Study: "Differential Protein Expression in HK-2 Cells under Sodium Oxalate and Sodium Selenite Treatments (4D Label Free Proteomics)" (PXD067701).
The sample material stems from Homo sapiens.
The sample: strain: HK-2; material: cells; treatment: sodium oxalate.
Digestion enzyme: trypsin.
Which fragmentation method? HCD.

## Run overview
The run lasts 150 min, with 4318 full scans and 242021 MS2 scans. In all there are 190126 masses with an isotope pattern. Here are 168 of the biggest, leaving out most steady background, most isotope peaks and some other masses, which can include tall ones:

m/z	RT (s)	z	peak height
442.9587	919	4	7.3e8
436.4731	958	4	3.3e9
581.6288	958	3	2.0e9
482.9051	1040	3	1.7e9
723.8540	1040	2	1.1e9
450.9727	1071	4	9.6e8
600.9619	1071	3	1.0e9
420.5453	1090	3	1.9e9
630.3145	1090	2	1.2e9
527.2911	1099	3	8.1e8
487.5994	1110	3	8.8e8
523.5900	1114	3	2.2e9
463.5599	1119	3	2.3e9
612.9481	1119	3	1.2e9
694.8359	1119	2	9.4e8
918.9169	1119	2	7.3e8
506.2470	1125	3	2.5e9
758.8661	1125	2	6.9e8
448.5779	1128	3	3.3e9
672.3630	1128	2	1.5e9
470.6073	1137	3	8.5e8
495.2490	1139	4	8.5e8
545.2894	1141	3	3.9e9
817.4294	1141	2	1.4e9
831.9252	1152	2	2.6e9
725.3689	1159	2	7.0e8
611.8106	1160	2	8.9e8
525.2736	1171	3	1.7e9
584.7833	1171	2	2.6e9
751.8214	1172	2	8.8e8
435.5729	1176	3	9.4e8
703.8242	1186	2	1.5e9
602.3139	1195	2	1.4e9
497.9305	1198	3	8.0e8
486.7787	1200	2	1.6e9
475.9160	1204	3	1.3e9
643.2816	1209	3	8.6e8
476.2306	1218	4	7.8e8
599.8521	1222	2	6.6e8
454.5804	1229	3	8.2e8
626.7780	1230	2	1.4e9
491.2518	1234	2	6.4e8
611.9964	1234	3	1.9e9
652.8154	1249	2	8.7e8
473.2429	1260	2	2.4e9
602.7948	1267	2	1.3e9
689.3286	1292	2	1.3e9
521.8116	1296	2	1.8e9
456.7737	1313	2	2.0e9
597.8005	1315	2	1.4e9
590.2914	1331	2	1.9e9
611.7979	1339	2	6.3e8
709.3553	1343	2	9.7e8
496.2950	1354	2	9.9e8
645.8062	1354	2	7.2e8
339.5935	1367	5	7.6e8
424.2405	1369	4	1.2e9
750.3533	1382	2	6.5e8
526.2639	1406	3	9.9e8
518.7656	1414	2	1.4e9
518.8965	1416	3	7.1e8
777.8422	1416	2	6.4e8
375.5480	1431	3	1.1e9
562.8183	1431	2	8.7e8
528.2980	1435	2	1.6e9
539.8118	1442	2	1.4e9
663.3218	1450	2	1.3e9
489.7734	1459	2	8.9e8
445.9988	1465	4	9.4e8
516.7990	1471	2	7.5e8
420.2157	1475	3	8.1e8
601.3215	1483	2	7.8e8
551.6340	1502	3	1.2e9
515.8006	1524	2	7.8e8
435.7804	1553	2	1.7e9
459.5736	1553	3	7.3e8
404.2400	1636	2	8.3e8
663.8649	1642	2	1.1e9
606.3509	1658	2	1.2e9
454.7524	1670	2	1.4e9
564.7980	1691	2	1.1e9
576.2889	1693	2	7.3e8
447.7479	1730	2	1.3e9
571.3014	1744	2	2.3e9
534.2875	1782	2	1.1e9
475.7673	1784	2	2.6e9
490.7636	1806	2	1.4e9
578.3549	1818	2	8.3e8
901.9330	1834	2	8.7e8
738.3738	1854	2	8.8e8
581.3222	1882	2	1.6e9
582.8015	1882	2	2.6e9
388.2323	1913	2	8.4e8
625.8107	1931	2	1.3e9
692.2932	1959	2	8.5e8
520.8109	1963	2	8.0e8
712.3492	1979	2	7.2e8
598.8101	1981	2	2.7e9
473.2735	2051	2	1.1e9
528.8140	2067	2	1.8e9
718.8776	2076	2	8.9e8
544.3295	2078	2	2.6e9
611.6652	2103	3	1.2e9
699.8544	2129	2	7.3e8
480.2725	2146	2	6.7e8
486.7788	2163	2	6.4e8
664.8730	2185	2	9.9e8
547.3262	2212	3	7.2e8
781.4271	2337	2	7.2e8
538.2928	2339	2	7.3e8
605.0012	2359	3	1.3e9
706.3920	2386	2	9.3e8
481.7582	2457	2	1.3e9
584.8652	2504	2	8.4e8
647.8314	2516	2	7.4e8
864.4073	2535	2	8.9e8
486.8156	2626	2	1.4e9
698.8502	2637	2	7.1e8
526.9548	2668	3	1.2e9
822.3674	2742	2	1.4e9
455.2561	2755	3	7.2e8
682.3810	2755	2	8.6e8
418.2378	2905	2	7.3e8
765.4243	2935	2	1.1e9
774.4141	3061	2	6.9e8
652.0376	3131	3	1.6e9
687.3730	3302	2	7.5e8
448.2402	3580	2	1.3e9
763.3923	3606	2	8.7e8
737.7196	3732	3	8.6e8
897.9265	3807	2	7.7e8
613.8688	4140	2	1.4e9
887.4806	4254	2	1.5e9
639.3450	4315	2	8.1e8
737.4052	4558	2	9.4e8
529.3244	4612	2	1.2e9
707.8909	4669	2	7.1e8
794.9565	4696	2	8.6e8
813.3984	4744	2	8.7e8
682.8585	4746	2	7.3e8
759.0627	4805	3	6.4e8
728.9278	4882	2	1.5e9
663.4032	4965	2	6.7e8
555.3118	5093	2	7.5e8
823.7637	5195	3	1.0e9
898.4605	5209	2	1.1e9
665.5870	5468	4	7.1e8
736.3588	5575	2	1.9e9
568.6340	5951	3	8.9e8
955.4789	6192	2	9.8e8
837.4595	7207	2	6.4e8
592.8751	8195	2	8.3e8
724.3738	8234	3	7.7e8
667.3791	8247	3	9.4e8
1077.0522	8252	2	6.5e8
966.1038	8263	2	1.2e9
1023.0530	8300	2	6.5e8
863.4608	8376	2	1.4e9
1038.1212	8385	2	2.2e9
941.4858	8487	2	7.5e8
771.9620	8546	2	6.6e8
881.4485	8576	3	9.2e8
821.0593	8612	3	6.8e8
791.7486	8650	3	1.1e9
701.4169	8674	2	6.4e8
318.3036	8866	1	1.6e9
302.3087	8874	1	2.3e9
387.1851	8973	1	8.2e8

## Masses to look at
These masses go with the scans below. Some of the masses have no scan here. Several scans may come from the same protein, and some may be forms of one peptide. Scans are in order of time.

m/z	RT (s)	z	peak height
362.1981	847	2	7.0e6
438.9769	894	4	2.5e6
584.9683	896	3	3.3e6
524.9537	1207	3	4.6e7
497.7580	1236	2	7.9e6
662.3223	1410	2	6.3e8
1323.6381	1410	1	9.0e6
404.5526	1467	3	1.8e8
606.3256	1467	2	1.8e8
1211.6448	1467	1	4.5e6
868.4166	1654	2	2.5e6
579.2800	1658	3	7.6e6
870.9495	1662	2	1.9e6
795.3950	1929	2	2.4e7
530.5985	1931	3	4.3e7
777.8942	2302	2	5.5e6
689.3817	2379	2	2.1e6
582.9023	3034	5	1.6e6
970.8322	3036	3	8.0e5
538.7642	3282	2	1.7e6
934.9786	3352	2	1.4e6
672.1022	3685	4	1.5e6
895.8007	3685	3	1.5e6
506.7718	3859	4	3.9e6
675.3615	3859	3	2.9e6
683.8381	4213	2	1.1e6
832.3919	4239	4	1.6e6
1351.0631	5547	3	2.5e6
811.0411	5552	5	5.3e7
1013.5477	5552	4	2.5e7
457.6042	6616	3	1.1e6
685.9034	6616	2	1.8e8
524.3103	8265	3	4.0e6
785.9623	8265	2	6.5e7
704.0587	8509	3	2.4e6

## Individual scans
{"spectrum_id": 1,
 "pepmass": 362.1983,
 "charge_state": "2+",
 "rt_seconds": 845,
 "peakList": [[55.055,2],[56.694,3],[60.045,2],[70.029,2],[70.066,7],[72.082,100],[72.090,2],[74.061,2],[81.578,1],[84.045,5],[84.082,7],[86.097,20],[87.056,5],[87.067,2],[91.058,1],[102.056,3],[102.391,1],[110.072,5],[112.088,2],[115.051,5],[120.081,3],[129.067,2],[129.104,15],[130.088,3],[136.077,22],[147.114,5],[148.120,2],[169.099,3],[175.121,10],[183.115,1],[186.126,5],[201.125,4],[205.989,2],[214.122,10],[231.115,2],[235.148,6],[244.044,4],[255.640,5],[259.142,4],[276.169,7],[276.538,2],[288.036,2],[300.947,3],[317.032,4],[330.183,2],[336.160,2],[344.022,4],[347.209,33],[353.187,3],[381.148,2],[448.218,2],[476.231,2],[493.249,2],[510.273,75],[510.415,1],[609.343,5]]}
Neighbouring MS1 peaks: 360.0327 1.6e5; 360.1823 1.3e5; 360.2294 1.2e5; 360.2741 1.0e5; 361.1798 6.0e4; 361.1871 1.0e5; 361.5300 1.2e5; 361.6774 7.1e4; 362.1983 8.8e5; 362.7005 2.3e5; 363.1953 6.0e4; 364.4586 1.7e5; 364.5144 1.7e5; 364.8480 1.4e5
Identified fragments: 72.082 (imm(V)), 74.061 (imm(T)), 87.056 (a(2)), 112.088 (imm(R-NH3)), 115.051 (b(2)), 136.077 (imm(Y)), 175.121 (y(1)), 186.126 (a(3)), 214.122 (b(3)), 255.640 (y(4)(2+)), 259.142 (y(2)-NH3), 276.169 (y(2)), 330.183 (y(3)-NH3), 336.160 (int. YAT), 347.209 (y(3)), 353.187 (prec-H2O(2+)), 493.249 (y(4)-NH3), 510.273 (y(4)), 609.343 (y(5))
Ranked matches:
  GGVYATR (95%)

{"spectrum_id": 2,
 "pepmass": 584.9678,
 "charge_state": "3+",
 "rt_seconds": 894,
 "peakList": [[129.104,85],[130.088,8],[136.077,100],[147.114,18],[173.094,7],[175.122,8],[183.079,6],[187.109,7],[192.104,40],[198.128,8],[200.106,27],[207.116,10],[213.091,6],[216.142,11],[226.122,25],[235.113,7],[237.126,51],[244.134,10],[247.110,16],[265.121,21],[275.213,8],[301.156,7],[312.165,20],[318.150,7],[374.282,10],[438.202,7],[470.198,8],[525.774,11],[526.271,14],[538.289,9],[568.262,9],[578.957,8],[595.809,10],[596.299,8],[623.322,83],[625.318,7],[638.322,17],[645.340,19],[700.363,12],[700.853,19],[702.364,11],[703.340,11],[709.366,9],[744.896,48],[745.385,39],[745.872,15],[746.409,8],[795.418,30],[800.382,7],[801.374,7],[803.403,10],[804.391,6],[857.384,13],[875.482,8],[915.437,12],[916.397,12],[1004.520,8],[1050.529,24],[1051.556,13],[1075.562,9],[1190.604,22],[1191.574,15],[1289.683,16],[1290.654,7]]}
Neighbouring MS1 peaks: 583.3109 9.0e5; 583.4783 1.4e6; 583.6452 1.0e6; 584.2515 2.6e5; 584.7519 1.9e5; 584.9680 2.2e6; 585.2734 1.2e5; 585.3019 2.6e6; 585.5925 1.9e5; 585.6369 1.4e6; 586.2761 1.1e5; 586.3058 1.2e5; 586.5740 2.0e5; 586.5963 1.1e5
Identified fragments: 136.077 (imm(Y)), 175.122 (y(1)), 207.116 (a(2)), 235.113 (b(2)), 312.165 (y(5)(2+)), 438.202 (int. PQPD), 525.774 (y(9)(2+)), 526.271 (y(4)), 578.957 (prec-H2O(3+)), 623.322 (y(5)), 638.322 (y(11)(2+)), 702.364 (y(12)(2+)), 703.340 (b(6)), 800.382 (b(7)), 803.403 (y(14)(2+)), 915.437 (b(8)), 1050.529 (y(9))
Ranked matches:
  FSDKPQPDSKPTYSR (99%)

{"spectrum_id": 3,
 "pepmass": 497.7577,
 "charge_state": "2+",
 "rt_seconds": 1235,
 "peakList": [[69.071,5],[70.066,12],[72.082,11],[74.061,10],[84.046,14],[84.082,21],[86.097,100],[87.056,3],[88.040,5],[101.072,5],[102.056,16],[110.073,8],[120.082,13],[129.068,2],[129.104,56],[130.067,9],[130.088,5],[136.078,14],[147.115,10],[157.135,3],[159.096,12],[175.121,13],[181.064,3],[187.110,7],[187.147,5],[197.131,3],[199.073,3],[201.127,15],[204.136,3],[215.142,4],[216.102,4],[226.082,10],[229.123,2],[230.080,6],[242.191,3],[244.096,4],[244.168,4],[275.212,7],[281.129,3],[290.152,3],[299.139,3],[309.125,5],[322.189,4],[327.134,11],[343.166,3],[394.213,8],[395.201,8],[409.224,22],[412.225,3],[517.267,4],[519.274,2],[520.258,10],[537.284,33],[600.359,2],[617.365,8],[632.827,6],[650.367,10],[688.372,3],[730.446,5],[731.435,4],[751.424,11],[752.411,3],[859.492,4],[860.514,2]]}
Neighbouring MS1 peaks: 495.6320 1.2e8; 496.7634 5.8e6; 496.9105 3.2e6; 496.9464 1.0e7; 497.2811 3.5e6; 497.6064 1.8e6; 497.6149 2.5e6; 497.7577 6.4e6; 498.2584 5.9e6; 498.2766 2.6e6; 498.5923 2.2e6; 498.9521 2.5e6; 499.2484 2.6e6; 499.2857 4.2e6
Identified fragments: 74.061 (imm(T)), 84.046 (imm(E-H2O)), 86.097 (imm(L/I)), 87.056 (imm(N)), 101.072 (imm(Q)), 102.056 (a(1)), 120.082 (imm(F)), 175.121 (y(1)), 187.147 (int. TL-CO), 197.131 (int. TL-H2O), 215.142 (int. TL), 216.102 (a(2)), 226.082 (b(2)-H2O), 244.096 (b(2)), 322.189 (y(2)), 327.134 (b(3)-H2O), 409.224 (y(3)), 519.274 (y(4)-H2O), 520.258 (y(4)-NH3), 537.284 (y(4)), 650.367 (y(5)), 751.424 (y(6))
Ranked matches:
  ENTLQSFR (99%)

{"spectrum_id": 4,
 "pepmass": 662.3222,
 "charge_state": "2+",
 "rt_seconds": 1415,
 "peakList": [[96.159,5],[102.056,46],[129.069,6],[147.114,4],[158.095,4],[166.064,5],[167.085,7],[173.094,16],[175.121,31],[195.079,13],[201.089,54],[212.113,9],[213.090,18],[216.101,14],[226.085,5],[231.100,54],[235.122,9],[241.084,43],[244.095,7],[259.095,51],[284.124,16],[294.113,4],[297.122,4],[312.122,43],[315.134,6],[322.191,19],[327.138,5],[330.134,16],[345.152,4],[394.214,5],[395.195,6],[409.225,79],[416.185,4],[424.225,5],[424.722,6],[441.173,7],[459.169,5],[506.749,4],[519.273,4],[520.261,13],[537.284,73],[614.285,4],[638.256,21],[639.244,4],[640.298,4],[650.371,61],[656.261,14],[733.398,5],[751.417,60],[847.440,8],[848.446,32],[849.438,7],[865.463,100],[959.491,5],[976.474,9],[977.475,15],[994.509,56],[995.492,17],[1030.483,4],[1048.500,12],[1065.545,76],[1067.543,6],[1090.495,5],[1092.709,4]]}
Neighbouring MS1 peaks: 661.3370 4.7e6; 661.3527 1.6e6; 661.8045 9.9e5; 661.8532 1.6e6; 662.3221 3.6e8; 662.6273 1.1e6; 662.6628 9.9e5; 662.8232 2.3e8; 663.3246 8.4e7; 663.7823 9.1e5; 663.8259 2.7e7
Compared with scan 3, the neutral mass is about 329.13 Da heavier. Shared peaks include that scan's y(1), y(2), y(3), y(4), y(5) and y(6).
Identified fragments: 102.056 (a(1)), 158.095 (y(1)-NH3), 173.094 (int. EA-CO), 175.121 (y(1)), 201.089 (int. EA), 216.101 (int. NT), 226.085 (int. EN-H2O), 231.100 (a(2)), 241.084 (b(2)-H2O), 244.095 (int. EN), 259.095 (b(2)), 297.122 (int. AEN-H2O), 312.122 (b(3)-H2O), 315.134 (int. AEN), 322.191 (y(2)), 330.134 (b(3)), 409.225 (y(3)), 416.185 (int. AENT), 424.225 (y(7)-H2O(2+)), 424.722 (y(7)-NH3(2+)), 519.273 (y(4)-H2O), 520.261 (y(4)-NH3), 537.284 (y(4)), 650.371 (y(5)), 656.261 (b(6)-H2O), 751.417 (y(6)), 865.463 (y(7)), 977.475 (y(8)-NH3), 994.509 (y(8)), 1065.545 (y(9))
Ranked matches:
  EEAENTLQSFR (99%)

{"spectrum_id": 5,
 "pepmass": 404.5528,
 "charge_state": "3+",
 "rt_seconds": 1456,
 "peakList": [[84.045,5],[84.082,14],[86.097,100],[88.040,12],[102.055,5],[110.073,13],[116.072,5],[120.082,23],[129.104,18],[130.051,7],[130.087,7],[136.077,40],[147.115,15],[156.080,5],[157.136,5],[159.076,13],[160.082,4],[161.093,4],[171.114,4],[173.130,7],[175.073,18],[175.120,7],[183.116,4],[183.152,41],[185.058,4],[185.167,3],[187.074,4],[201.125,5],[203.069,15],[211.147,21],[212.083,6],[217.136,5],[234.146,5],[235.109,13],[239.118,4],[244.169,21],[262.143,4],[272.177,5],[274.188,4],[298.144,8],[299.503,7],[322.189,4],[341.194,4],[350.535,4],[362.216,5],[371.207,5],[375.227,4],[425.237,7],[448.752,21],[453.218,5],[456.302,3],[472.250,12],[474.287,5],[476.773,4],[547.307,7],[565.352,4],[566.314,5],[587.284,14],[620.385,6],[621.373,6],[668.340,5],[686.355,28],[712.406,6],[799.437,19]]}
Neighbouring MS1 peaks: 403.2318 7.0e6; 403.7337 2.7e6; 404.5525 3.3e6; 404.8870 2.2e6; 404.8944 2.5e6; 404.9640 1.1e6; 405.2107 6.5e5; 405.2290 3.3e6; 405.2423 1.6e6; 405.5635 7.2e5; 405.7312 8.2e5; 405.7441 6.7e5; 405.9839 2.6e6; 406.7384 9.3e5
Identified fragments: 84.082 (imm(K-NH3)), 86.097 (imm(L/I)), 88.040 (a(1)), 110.073 (imm(H)), 129.104 (y(1)-H2O), 130.087 (y(1)-NH3), 147.115 (y(1)), 173.130 (int. SL-CO), 175.073 (a(2)), 183.116 (int. SL-H2O), 183.152 (int. LP-CO), 185.058 (b(2)-H2O), 201.125 (int. SL), 203.069 (b(2)), 211.147 (int. LP), 234.146 (y(2)), 239.118 (int. TH), 298.144 (b(3)-H2O), 299.503 (y(8)(3+)), 371.207 (y(3)), 448.752 (y(8)(2+)), 472.250 (y(4)), 587.284 (y(5)), 668.340 (y(6)-H2O), 686.355 (y(6)), 799.437 (y(7))
Ranked matches:
  DSLPLVDTHSK (99%)

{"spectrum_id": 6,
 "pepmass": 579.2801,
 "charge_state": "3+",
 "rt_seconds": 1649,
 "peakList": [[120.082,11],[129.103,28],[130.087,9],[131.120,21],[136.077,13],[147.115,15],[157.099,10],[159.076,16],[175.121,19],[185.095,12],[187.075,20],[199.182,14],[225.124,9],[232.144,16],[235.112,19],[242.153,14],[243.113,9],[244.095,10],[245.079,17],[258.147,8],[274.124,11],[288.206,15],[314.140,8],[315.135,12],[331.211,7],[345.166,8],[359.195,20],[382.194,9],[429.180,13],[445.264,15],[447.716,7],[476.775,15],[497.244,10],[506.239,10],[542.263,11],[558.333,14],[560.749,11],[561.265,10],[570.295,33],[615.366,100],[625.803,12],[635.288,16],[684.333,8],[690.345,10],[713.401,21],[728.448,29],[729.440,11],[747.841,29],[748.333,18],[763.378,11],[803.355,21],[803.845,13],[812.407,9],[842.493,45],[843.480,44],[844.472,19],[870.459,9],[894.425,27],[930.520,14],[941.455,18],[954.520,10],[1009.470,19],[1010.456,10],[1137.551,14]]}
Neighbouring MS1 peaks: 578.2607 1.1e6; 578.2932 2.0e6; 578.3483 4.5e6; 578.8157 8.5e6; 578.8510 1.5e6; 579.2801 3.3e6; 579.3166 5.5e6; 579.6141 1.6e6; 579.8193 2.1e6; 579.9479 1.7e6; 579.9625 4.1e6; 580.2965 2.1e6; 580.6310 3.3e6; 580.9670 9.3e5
Identified fragments: 175.121 (y(1)), 225.124 (b(2)-NH3), 242.153 (b(2)), 382.194 (y(6)(2+)), 447.716 (y(7)(2+)), 506.239 (y(4)), 542.263 (b(9)-H2O(2+)), 560.749 (y(9)-NH3(2+)), 625.803 (y(10)(2+)), 635.288 (y(5)), 747.841 (y(12)(2+)), 763.378 (y(6)), 803.355 (y(13)-NH3(2+)), 894.425 (y(7)), 1009.470 (y(8))
Ranked matches:
  LQDEIQN[+0.9840]MKEEMAR (98%)

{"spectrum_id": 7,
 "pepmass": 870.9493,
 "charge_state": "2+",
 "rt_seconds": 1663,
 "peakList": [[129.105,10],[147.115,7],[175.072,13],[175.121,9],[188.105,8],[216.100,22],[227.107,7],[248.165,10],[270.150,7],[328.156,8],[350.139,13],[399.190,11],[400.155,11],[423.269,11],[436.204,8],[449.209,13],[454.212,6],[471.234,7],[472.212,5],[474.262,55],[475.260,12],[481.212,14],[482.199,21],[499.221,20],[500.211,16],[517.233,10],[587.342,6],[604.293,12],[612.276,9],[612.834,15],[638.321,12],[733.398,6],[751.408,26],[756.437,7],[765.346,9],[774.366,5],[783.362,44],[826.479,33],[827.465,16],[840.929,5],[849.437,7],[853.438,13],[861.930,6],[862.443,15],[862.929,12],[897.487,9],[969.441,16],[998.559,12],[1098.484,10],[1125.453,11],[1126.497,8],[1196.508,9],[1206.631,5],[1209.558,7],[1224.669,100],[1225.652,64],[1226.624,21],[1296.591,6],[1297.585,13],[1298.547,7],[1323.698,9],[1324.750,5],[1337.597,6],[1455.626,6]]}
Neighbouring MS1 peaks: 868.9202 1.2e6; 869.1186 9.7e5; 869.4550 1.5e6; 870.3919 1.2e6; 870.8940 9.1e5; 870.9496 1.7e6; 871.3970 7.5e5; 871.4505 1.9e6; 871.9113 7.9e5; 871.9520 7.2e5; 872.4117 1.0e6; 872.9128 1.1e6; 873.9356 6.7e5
Identified fragments: 129.105 (y(1)-H2O), 147.115 (y(1)), 188.105 (a(2)), 216.100 (b(2)), 248.165 (y(2)), 270.150 (int. TAP), 328.156 (int. PET), 399.190 (int. N[+0.9840]SVP), 400.155 (b(4)-H2O), 474.262 (y(4)), 499.221 (b(5)-H2O), 500.211 (b(5)-NH3), 517.233 (b(5)), 587.342 (y(5)), 612.834 (y(12)(2+)), 826.479 (y(8)), 861.930 (prec-H2O(2+)), 862.443 (prec-NH3(2+)), 998.559 (y(10)), 1206.631 (y(12)-H2O), 1224.669 (y(12))
Ranked matches:
  NTN[+0.9840]SVPETAPAAIPETK (98%)

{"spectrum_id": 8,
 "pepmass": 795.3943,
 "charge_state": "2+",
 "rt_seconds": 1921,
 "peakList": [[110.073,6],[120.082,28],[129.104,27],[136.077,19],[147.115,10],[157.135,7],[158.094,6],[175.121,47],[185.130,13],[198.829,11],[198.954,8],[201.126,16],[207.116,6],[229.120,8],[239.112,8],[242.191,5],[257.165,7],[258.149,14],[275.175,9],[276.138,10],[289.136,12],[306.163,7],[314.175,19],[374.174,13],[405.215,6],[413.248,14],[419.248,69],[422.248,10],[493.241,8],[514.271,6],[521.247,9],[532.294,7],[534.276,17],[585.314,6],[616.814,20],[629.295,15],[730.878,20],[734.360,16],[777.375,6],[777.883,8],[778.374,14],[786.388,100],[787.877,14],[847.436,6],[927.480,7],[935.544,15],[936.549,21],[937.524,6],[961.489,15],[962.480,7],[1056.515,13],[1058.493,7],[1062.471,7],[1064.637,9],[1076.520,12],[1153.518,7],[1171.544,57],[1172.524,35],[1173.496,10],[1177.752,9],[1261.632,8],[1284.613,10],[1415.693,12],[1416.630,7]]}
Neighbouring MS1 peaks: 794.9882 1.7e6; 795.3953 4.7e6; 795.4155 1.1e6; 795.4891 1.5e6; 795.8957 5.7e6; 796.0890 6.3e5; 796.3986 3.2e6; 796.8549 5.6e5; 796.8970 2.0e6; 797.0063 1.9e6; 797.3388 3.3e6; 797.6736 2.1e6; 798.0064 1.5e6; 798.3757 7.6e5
Identified fragments: 157.135 (int. LA-CO), 158.094 (y(1)-NH3), 175.121 (y(1)), 185.130 (int. LA), 201.126 (a(2)), 229.120 (b(2)), 289.136 (y(2)-NH3), 306.163 (y(2)), 314.175 (int. LAE), 419.248 (y(3)), 514.271 (b(4)), 534.276 (y(4)), 616.814 (y(10)(2+)), 629.295 (b(5)), 730.878 (y(12)(2+)), 734.360 (y(6)), 786.388 (prec-H2O(2+)), 847.436 (y(7)), 961.489 (y(8)), 1056.515 (b(9)), 1076.520 (y(9)), 1153.518 (b(10)-H2O), 1171.544 (b(10)), 1284.613 (b(11))
Ranked matches:
  EVERDNLAEDIMR (99%)

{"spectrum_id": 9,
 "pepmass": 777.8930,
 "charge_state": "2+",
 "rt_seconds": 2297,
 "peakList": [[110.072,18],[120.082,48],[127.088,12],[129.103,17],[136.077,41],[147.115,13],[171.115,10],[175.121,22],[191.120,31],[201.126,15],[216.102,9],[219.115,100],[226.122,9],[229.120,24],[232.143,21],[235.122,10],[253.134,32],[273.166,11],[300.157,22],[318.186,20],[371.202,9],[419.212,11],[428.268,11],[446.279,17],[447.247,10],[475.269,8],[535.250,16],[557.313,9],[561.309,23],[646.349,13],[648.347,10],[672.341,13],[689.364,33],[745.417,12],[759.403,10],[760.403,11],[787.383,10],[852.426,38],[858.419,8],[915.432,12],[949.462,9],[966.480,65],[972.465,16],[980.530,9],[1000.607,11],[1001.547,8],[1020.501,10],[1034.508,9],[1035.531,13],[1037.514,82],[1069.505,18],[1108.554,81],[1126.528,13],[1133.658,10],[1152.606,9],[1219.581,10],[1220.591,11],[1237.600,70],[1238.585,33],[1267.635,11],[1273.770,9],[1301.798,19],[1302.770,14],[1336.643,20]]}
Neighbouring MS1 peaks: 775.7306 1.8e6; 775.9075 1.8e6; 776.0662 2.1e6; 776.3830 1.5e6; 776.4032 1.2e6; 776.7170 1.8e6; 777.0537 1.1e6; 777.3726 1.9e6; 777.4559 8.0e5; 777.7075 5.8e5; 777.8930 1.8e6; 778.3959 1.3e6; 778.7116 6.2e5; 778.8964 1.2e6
Identified fragments: 120.082 (imm(F)), 136.077 (imm(Y)), 171.115 (int. AV), 175.121 (y(1)), 191.120 (a(2)), 201.126 (int. VE-CO), 219.115 (b(2)), 229.120 (int. VE), 232.143 (y(2)), 300.157 (int. AVE), 318.186 (b(3)), 428.268 (y(4)-H2O), 446.279 (y(4)), 561.309 (y(5)), 672.341 (y(6)-NH3), 689.364 (y(6)), 852.426 (y(7)), 966.480 (y(8)), 1037.514 (y(9)), 1108.554 (y(10)), 1219.581 (y(11)-H2O), 1220.591 (y(11)-H2O isotope), 1237.600 (y(11))
Ranked matches:
  FAVEAANYQDTIGR (99%)

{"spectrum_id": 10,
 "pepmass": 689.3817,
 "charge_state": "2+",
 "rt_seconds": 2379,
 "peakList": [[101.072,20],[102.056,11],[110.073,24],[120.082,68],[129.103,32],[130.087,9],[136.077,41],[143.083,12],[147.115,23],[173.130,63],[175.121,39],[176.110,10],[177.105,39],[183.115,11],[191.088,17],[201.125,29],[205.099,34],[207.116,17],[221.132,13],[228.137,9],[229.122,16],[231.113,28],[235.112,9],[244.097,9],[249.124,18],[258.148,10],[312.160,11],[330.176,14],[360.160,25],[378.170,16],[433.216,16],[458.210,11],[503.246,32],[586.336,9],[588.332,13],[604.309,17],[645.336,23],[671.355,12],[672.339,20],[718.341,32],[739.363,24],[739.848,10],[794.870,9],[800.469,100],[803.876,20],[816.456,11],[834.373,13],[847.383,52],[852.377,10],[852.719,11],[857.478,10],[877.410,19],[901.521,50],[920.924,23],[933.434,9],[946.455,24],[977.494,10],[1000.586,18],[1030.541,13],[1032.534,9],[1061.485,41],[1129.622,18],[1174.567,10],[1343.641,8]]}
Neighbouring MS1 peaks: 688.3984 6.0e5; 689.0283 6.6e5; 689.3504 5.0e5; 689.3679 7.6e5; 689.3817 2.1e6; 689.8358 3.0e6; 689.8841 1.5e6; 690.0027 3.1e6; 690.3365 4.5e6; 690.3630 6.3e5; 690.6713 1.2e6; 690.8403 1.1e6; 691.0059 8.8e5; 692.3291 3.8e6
Identified fragments: 102.056 (imm(E)), 120.082 (imm(F)), 175.121 (y(1)), 221.132 (a(2)), 231.113 (b(2)-H2O), 249.124 (b(2)), 258.148 (int. VTG), 360.160 (b(3)-H2O), 378.170 (b(3)), 586.336 (y(6)-H2O), 800.469 (y(8)), 901.521 (y(9)), 1000.586 (y(10)), 1129.622 (y(11))
Ranked matches:
  FTEVTPVTGASLR (90%)

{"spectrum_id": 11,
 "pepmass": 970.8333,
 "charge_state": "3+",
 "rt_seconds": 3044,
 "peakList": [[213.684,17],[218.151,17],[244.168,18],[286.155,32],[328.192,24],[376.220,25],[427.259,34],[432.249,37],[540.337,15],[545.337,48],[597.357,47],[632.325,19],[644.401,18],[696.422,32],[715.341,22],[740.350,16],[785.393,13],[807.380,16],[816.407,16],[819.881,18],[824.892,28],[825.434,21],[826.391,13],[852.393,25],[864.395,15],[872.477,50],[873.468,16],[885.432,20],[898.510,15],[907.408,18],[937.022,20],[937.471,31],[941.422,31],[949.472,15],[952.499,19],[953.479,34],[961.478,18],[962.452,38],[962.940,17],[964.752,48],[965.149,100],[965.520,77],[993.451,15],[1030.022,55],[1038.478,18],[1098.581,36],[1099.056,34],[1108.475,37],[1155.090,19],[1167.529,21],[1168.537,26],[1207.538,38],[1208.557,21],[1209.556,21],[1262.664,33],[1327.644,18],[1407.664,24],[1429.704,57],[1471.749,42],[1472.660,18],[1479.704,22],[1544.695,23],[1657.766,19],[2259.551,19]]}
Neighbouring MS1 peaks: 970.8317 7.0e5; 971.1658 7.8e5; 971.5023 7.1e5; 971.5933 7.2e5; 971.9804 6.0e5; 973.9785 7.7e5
Identified fragments: 218.151 (y(2)), 376.220 (y(4)), 824.892 (b(13)(2+)), 852.393 (b(7)), 864.395 (b(14)-H2O(2+)), 872.477 (y(17)(2+)), 965.149 (prec-NH3(3+)), 1030.022 (y(19)(2+)), 1038.478 (b(8)), 1098.581 (y(20)(2+)), 1155.090 (y(21)(2+)), 1167.529 (b(9)), 1168.537 (b(9) isotope), 1209.556 (b(21)-H2O(2+)), 1262.664 (y(13))
Ranked matches:
  EKDNDLHWEPIRDPAGGQYLTVSAAK (90%)

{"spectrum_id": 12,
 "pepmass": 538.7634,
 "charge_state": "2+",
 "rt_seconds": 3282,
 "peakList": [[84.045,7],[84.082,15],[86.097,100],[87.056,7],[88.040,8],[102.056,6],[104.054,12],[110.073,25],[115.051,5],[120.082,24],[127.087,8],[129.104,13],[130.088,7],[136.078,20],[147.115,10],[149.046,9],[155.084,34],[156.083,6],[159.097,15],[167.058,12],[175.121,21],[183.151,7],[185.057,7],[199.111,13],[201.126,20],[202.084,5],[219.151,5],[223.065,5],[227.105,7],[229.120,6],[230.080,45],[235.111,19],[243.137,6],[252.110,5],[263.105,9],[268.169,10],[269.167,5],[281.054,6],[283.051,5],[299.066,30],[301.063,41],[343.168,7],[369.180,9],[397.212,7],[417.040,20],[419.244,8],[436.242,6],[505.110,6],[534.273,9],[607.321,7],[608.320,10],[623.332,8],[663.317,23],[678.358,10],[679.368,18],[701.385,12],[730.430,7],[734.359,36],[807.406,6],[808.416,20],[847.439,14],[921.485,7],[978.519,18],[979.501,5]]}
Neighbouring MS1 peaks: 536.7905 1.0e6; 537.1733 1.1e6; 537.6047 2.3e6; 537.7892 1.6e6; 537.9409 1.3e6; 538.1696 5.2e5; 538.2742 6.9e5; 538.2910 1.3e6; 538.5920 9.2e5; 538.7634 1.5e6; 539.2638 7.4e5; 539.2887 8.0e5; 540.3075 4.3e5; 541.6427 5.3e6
Against scan 8, this peptide measures about 513.26 Da lighter. Recurring here: that scan's y(1), y(3), y(4), y(6) and y(7).
Identified fragments: 84.045 (imm(E-H2O)), 86.097 (imm(L/I)), 87.056 (imm(N)), 88.040 (a(1)), 102.056 (imm(E)), 104.054 (imm(M)), 175.121 (y(1)), 202.084 (a(2)), 230.080 (b(2)), 343.168 (b(3)), 419.244 (y(3)), 534.273 (y(4)), 663.317 (y(5)), 734.359 (y(6)), 847.439 (y(7))
Ranked matches:
  DNLAEDIMR (99%)

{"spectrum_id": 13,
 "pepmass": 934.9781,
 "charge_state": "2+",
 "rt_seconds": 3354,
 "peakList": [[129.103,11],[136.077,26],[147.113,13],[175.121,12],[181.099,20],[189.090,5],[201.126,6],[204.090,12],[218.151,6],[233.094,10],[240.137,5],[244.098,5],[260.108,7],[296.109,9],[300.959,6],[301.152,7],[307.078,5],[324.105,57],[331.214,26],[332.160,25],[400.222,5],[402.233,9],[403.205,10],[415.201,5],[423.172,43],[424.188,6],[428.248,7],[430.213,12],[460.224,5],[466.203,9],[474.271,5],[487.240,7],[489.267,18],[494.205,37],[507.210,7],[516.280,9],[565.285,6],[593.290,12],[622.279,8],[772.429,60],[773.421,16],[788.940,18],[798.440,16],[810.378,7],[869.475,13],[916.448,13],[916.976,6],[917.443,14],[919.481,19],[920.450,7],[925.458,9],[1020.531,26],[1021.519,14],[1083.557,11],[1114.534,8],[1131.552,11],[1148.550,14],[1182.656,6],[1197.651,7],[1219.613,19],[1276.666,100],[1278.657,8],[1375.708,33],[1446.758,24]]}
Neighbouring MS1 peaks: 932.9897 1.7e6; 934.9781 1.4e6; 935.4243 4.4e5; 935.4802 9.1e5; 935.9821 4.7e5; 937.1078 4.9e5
Identified fragments: 129.103 (y(1)-H2O), 136.077 (imm(Y)), 147.113 (y(1)), 260.108 (int. C[+57.0215]V), 296.109 (a(2)), 301.152 (int. AQT), 324.105 (b(2)), 332.160 (int. FPS), 402.233 (y(4)), 423.172 (b(3)), 430.213 (int. C[+57.0215]VAV), 489.267 (y(5)), 494.205 (b(4)), 772.429 (y(8)), 773.421 (y(16)(2+)), 919.481 (y(9)), 1020.531 (y(10)), 1131.552 (y(11)-NH3), 1219.613 (y(12)), 1276.666 (y(13)), 1375.708 (y(14)), 1446.758 (y(15))
Ranked matches:
  YC[+57.0215]VAVGAQTFPSVSAPSK (99%)

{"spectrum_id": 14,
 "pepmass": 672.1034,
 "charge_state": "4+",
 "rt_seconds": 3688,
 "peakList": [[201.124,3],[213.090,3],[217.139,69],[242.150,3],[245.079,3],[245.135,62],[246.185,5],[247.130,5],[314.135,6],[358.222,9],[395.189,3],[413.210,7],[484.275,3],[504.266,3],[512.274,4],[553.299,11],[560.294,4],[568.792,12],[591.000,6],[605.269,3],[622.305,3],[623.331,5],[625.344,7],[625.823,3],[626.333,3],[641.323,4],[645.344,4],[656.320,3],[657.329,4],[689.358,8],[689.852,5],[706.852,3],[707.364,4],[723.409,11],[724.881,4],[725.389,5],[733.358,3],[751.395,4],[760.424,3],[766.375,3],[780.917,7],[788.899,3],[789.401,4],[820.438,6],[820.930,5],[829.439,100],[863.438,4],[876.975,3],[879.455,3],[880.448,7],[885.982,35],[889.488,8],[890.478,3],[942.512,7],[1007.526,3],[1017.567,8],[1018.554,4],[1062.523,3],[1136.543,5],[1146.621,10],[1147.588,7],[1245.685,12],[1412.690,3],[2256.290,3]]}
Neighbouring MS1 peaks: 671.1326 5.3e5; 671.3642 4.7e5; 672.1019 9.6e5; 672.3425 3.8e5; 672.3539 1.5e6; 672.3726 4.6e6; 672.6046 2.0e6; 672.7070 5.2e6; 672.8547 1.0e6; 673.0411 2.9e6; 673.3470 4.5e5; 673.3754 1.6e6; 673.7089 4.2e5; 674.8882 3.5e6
Identified fragments: 247.130 (y(2)), 504.266 (b(8)(2+)), 568.792 (b(9)(2+)), 689.358 (b(11)(2+)), 724.881 (b(12)(2+)), 766.375 (b(6)), 788.899 (b(13)(2+)), 789.401 (b(13)(2+) isotope), 879.455 (b(7)), 1007.526 (b(8)), 1136.543 (b(9)), 1147.588 (b(19)-NH3(2+))
Ranked matches:
  KLHEEEIQELQAQIQEQHVQID (85%)
  other (15%)

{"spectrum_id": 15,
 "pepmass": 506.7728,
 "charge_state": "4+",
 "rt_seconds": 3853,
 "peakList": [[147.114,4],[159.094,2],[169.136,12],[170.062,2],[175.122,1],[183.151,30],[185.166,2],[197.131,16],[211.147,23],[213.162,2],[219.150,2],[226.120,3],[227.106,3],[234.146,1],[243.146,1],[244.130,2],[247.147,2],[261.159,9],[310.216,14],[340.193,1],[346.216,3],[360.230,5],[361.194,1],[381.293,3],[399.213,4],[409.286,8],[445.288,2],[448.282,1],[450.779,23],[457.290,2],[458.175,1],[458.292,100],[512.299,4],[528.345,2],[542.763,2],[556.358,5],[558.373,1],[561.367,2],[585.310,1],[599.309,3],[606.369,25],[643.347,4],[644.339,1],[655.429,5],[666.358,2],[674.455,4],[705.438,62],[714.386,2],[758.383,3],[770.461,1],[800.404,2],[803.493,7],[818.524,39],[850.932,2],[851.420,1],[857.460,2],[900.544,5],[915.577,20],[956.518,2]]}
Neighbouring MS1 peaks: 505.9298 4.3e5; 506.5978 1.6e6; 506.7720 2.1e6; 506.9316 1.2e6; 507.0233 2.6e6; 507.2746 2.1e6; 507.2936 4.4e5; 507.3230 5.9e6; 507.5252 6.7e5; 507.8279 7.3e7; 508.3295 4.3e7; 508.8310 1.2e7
Identified fragments: 175.122 (y(1)), 183.151 (a(2)), 211.147 (b(2)), 399.213 (y(3)), 512.299 (y(4)), 599.309 (b(11)(2+)), 643.347 (y(5)), 714.386 (y(6)), 800.404 (y(14)(2+)), 850.932 (y(15)(2+))
Ranked matches:
  LPLTGSTFHDQIAMLSHR (90%)

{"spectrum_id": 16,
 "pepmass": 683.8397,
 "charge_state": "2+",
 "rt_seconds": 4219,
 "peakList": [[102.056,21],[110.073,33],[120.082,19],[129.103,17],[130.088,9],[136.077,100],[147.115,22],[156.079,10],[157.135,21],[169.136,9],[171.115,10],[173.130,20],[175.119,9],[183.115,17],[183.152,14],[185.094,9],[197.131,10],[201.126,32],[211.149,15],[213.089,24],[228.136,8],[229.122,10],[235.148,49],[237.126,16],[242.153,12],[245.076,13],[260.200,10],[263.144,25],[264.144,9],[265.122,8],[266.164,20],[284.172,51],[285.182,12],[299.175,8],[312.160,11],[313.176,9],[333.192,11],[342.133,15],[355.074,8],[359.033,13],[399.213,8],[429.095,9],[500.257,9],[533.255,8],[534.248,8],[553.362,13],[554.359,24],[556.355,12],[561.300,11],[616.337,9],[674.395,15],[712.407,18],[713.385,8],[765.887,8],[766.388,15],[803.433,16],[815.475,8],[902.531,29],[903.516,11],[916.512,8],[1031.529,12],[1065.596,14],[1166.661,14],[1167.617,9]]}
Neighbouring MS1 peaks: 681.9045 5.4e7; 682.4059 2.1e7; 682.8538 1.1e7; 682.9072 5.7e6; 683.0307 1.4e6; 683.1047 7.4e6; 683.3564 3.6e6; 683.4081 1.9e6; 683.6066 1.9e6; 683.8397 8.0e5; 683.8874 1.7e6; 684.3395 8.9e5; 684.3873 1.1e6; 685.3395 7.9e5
Identified fragments: 102.056 (imm(E)), 136.077 (imm(Y)), 175.119 (y(1)), 333.192 (y(3)), 561.300 (y(5)), 674.395 (y(6)), 803.433 (y(7)), 916.512 (y(8)), 1031.529 (y(9))
Ranked matches:
  DGYDLEILDGTR (95%)

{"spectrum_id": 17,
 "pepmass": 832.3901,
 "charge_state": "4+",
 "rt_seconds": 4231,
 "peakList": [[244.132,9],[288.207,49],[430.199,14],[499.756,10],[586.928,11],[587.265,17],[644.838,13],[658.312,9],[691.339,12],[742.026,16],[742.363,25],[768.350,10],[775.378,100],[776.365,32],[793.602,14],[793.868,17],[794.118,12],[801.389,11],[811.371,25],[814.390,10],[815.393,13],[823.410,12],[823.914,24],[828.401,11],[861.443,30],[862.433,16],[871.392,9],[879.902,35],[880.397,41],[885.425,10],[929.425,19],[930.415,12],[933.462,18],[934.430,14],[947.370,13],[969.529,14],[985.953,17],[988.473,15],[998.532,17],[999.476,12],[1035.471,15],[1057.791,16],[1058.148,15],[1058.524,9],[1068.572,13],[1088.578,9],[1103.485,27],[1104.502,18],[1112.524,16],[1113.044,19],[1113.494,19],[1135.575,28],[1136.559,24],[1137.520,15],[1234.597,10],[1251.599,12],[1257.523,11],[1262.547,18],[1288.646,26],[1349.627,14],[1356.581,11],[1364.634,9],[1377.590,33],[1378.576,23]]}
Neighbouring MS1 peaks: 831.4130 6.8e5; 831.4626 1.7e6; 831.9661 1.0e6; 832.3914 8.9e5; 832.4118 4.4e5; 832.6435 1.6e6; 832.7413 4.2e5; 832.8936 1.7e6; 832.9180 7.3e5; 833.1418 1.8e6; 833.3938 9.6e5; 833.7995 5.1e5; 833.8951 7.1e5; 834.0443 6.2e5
Identified fragments: 244.132 (b(3)), 288.207 (y(2)), 430.199 (b(5)), 499.756 (y(8)(2+)), 586.928 (y(14)(3+)), 587.265 (y(14)(3+) isotope), 691.339 (y(5)), 742.026 (y(19)(3+)), 742.363 (y(19)(3+) isotope), 776.365 (b(16)-NH3(2+)), 811.371 (y(13)(2+)), 861.443 (y(7)), 871.392 (y(14)-NH3(2+)), 879.902 (y(14)(2+)), 880.397 (y(14)(2+) isotope), 929.425 (y(15)(2+)), 985.953 (y(16)(2+)), 1112.524 (y(19)(2+)), 1257.523 (b(13)), 1356.581 (b(14))
Ranked matches:
  GVSADDEAKDDPGVLVHSC[+57.0215]NFDHGLC[+57.0215]GWIR (90%)

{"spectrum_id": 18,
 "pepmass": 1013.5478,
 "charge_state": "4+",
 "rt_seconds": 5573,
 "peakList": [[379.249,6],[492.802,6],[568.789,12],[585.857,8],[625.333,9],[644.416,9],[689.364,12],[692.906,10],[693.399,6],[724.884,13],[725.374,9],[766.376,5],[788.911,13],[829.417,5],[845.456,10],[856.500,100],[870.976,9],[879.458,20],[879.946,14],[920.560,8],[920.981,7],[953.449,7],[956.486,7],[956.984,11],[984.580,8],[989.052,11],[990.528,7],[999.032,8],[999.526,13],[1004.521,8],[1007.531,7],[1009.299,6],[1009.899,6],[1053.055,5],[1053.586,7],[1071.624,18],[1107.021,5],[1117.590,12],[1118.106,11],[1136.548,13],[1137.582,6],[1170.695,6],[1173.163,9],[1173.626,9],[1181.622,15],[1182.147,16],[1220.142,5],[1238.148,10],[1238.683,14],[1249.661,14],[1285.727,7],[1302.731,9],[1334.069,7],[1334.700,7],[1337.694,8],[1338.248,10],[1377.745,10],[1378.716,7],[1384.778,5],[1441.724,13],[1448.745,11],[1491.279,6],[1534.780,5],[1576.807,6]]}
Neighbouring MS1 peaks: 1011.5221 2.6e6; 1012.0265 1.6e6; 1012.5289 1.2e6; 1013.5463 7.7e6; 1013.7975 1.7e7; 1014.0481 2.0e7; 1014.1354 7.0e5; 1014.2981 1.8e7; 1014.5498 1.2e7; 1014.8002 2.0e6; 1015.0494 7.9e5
Compared with scan 14, the neutral mass is about 1365.78 Da heavier. The peaks in common include scan 14's b(6), b(7), b(8), b(9), b(9)(2+), b(11)(2+), b(12)(2+) and b(13)(2+).
Identified fragments: 379.249 (b(3)), 492.802 (y(9)(2+)), 568.789 (b(9)(2+)), 585.857 (y(11)(2+)), 625.333 (b(10)(2+)), 644.416 (y(6)), 689.364 (b(11)(2+)), 692.906 (y(13)(2+)), 724.884 (b(12)(2+)), 766.376 (b(6)), 788.911 (b(13)(2+)), 845.456 (b(14)(2+)), 856.500 (y(8)), 870.976 (y(16)(2+)), 879.458 (b(7)), 984.580 (y(9)), 989.052 (y(18)(2+)), 1007.531 (b(8)), 1009.299 (prec-NH3(4+)), 1053.055 (y(19)(2+)), 1053.586 (y(10)-H2O), 1071.624 (y(10)), 1117.590 (y(20)(2+)), 1136.548 (b(9)), 1170.695 (y(11)), 1181.622 (y(21)(2+)), 1220.142 (b(20)(2+)), 1238.148 (y(22)(2+)), 1249.661 (b(10)), 1285.727 (y(12)), 1337.694 (y(24)(2+)), 1384.778 (y(13)), 1448.745 (b(12)), 1576.807 (b(13))
Ranked matches:
  KLHEEEIQELQAQIQEQHVQIDVDVSKPDLTAALR (99%)

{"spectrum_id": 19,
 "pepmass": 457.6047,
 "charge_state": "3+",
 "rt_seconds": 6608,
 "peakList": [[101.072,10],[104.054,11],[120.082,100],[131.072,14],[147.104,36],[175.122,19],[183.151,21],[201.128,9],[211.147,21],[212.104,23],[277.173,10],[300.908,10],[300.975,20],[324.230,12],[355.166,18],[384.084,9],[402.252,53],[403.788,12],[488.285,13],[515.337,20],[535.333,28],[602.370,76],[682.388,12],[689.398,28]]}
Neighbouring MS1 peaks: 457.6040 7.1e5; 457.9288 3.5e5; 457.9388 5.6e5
Identified fragments: 120.082 (imm(F)), 175.122 (y(1)), 183.151 (a(2)), 201.128 (int. SL), 211.147 (b(2)), 212.104 (int. PN), 324.230 (b(3)), 402.252 (y(3)), 515.337 (y(4)), 535.333 (b(5)), 602.370 (y(5)), 682.388 (b(6)), 689.398 (y(6))
Ranked matches:
  LPLPNFSSLNLR (99%)

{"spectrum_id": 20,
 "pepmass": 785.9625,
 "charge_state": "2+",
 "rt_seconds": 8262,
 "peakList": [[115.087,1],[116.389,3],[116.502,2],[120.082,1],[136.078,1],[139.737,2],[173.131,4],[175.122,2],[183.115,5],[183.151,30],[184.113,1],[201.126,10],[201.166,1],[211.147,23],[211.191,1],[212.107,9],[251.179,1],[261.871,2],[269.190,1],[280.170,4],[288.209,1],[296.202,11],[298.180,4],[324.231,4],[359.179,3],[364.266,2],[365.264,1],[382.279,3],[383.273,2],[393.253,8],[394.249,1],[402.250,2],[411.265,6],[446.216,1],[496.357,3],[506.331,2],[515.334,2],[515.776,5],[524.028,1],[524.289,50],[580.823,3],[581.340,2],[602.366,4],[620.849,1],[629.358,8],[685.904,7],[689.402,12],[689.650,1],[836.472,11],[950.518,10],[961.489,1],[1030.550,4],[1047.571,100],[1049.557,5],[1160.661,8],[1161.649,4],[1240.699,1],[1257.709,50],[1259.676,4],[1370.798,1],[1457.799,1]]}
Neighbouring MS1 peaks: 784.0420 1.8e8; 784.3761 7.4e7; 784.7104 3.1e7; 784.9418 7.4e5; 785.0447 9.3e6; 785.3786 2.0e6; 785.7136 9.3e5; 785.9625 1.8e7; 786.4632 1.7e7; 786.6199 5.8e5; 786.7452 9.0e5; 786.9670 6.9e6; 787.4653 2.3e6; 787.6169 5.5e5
Relative to scan 19, the neutral mass is about 200.12 Da heavier. Recurring here: scan 19's y(1), y(3), y(4), y(5) and y(6). Shifted by that mass: that scan's b(2) to 411.265 (b(4) here).
Identified fragments: 120.082 (imm(F)), 173.131 (a(2)), 175.122 (y(1)), 183.115 (b(2)-H2O), 183.151 (int. LP-CO), 201.126 (b(2)), 211.147 (int. LP), 212.107 (int. PN), 280.170 (int. SLP-H2O), 288.209 (y(2)), 296.202 (b(3)-H2O), 298.180 (int. SLP), 324.231 (int. LPL), 383.273 (a(4)), 393.253 (b(4)-H2O), 402.250 (y(3)), 411.265 (b(4)), 515.334 (y(4)), 515.776 (y(9)-NH3(2+)), 524.289 (y(9)(2+)), 602.366 (y(5)), 620.849 (y(11)-NH3(2+)), 629.358 (y(11)(2+)), 685.904 (y(12)(2+)), 689.402 (y(6)), 836.472 (y(7)), 950.518 (y(8)), 1030.550 (y(9)-NH3), 1047.571 (y(9)), 1160.661 (y(10)), 1257.709 (y(11)), 1370.798 (y(12))
Ranked matches:
  ISLPLPNFSSLNLR (99%)

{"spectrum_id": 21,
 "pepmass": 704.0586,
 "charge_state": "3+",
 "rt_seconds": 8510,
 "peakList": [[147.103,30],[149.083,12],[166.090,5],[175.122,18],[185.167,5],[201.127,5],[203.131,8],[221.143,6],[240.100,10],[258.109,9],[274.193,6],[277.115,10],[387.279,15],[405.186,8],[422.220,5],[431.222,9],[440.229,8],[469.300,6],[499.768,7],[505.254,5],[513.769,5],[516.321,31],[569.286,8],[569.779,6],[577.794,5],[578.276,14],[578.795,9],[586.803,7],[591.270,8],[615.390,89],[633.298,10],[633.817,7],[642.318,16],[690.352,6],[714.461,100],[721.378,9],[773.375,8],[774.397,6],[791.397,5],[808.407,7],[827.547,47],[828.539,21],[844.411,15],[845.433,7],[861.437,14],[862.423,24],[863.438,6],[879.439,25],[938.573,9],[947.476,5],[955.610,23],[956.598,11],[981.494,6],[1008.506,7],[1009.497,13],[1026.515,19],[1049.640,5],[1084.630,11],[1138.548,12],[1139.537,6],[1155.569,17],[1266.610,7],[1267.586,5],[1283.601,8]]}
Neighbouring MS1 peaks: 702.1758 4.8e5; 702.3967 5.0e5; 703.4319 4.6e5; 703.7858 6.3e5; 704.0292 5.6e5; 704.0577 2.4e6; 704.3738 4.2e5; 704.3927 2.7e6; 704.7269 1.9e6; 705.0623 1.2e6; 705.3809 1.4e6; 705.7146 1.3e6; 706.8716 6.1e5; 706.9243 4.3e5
Identified fragments: 175.122 (y(1)), 201.127 (int. LS), 274.193 (y(2)), 387.279 (y(3)), 405.186 (int. FEQ), 431.222 (b(9)-H2O(2+)), 440.229 (b(9)(2+)), 469.300 (y(8)-H2O(2+)), 505.254 (b(10)-NH3(2+)), 513.769 (b(10)(2+)), 516.321 (y(4)), 569.286 (b(11)-H2O(2+)), 569.779 (b(11)-NH3(2+)), 578.276 (b(11)(2+)), 591.270 (b(6)-NH3), 615.390 (y(5)), 633.298 (b(12)-H2O(2+)), 642.318 (b(12)(2+)), 690.352 (b(13)-NH3(2+)), 714.461 (y(6)), 721.378 (b(7)), 808.407 (b(8)), 827.547 (y(7)), 861.437 (b(9)-H2O), 862.423 (b(9)-NH3), 879.439 (b(9)), 938.573 (y(8)-NH3), 955.610 (y(8)), 1008.506 (b(10)-H2O), 1009.497 (b(10)-NH3), 1026.515 (b(10)), 1138.548 (b(11)-NH3), 1155.569 (b(11)), 1266.610 (b(12)-NH3), 1283.601 (b(12))
Ranked matches:
  QGGVHELSAFEQLVVELVR (99%)

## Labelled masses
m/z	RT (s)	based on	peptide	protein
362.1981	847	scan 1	GGVYATR	VIM
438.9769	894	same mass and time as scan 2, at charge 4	FSDKPQPDSKPTYSR	BAZ1A
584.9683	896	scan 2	FSDKPQPDSKPTYSR	BAZ1A
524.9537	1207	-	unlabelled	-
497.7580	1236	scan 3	ENTLQSFR	VIM
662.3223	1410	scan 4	EEAENTLQSFR	VIM
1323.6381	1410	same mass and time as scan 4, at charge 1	EEAENTLQSFR	VIM
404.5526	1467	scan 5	DSLPLVDTHSK	VIM
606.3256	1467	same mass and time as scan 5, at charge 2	DSLPLVDTHSK	VIM
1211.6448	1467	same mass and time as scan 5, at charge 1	DSLPLVDTHSK	VIM
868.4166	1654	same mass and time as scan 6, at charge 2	LQDEIQN[+0.9840]MKEEMAR	VIM
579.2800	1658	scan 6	LQDEIQN[+0.9840]MKEEMAR	VIM
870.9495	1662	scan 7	NTN[+0.9840]SVPETAPAAIPETK	ADAR
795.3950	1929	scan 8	EVERDNLAEDIMR	VIM
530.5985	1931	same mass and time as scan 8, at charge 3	EVERDNLAEDIMR	VIM
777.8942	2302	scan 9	FAVEAANYQDTIGR	VIM
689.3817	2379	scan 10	FTEVTPVTGASLR	ADAR
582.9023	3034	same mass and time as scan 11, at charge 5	EKDNDLHWEPIRDPAGGQYLTVSAAK	NPNT
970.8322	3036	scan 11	EKDNDLHWEPIRDPAGGQYLTVSAAK	NPNT
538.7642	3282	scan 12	DNLAEDIMR	VIM
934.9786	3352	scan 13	YC[+57.0215]VAVGAQTFPSVSAPSK	ADAR
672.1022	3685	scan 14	KLHEEEIQELQAQIQEQHVQID	VIM
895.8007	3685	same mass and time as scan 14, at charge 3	KLHEEEIQELQAQIQEQHVQID	VIM
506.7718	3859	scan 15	LPLTGSTFHDQIAMLSHR	ADAR
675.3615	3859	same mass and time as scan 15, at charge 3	LPLTGSTFHDQIAMLSHR	ADAR
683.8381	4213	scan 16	DGYDLEILDGTR	ADAR
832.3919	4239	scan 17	GVSADDEAKDDPGVLVHSC[+57.0215]NFDHGLC[+57.0215]GWIR	NPNT
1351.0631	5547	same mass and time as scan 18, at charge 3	KLHEEEIQELQAQIQEQHVQIDVDVSKPDLTAALR	VIM
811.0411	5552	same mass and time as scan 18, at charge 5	KLHEEEIQELQAQIQEQHVQIDVDVSKPDLTAALR	VIM
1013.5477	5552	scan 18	KLHEEEIQELQAQIQEQHVQIDVDVSKPDLTAALR	VIM
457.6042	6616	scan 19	LPLPNFSSLNLR	VIM
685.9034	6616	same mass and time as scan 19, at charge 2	LPLPNFSSLNLR	VIM
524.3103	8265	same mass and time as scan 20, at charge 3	ISLPLPNFSSLNLR	VIM
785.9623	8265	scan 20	ISLPLPNFSSLNLR	VIM
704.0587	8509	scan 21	QGGVHELSAFEQLVVELVR	BAZ1A

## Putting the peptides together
- Scans 1, 3, 4, 5, 6, 8, 9, 12, 14, 18, 19 and 20: 12 peptides of Vimentin (VIM, P08670). These scans cover residues 58-64, 172-184, 197-207, 236-270, 351-378, 411-424 and 429-439 of its 466 residues.
- Scans 2 and 21: 2 peptides of Bromodomain adjacent to zinc finger domain protein 1A (BAZ1A, Q9NRL2). These scans cover residues 943-957 and 1429-1447 of its 1556 residues.
- Scans 7, 10, 13, 15 and 16: 5 peptides of Double-stranded RNA-specific adenosine deaminase (ADAR, P55265). These scans cover residues 368-384, 648-665, 804-816, 833-850 and 1132-1143 of its 1226 residues.
- Scans 11 and 17: 2 peptides of Nephronectin (NPNT, Q6UXI9). These scans cover residues 404-459 of its 565 residues.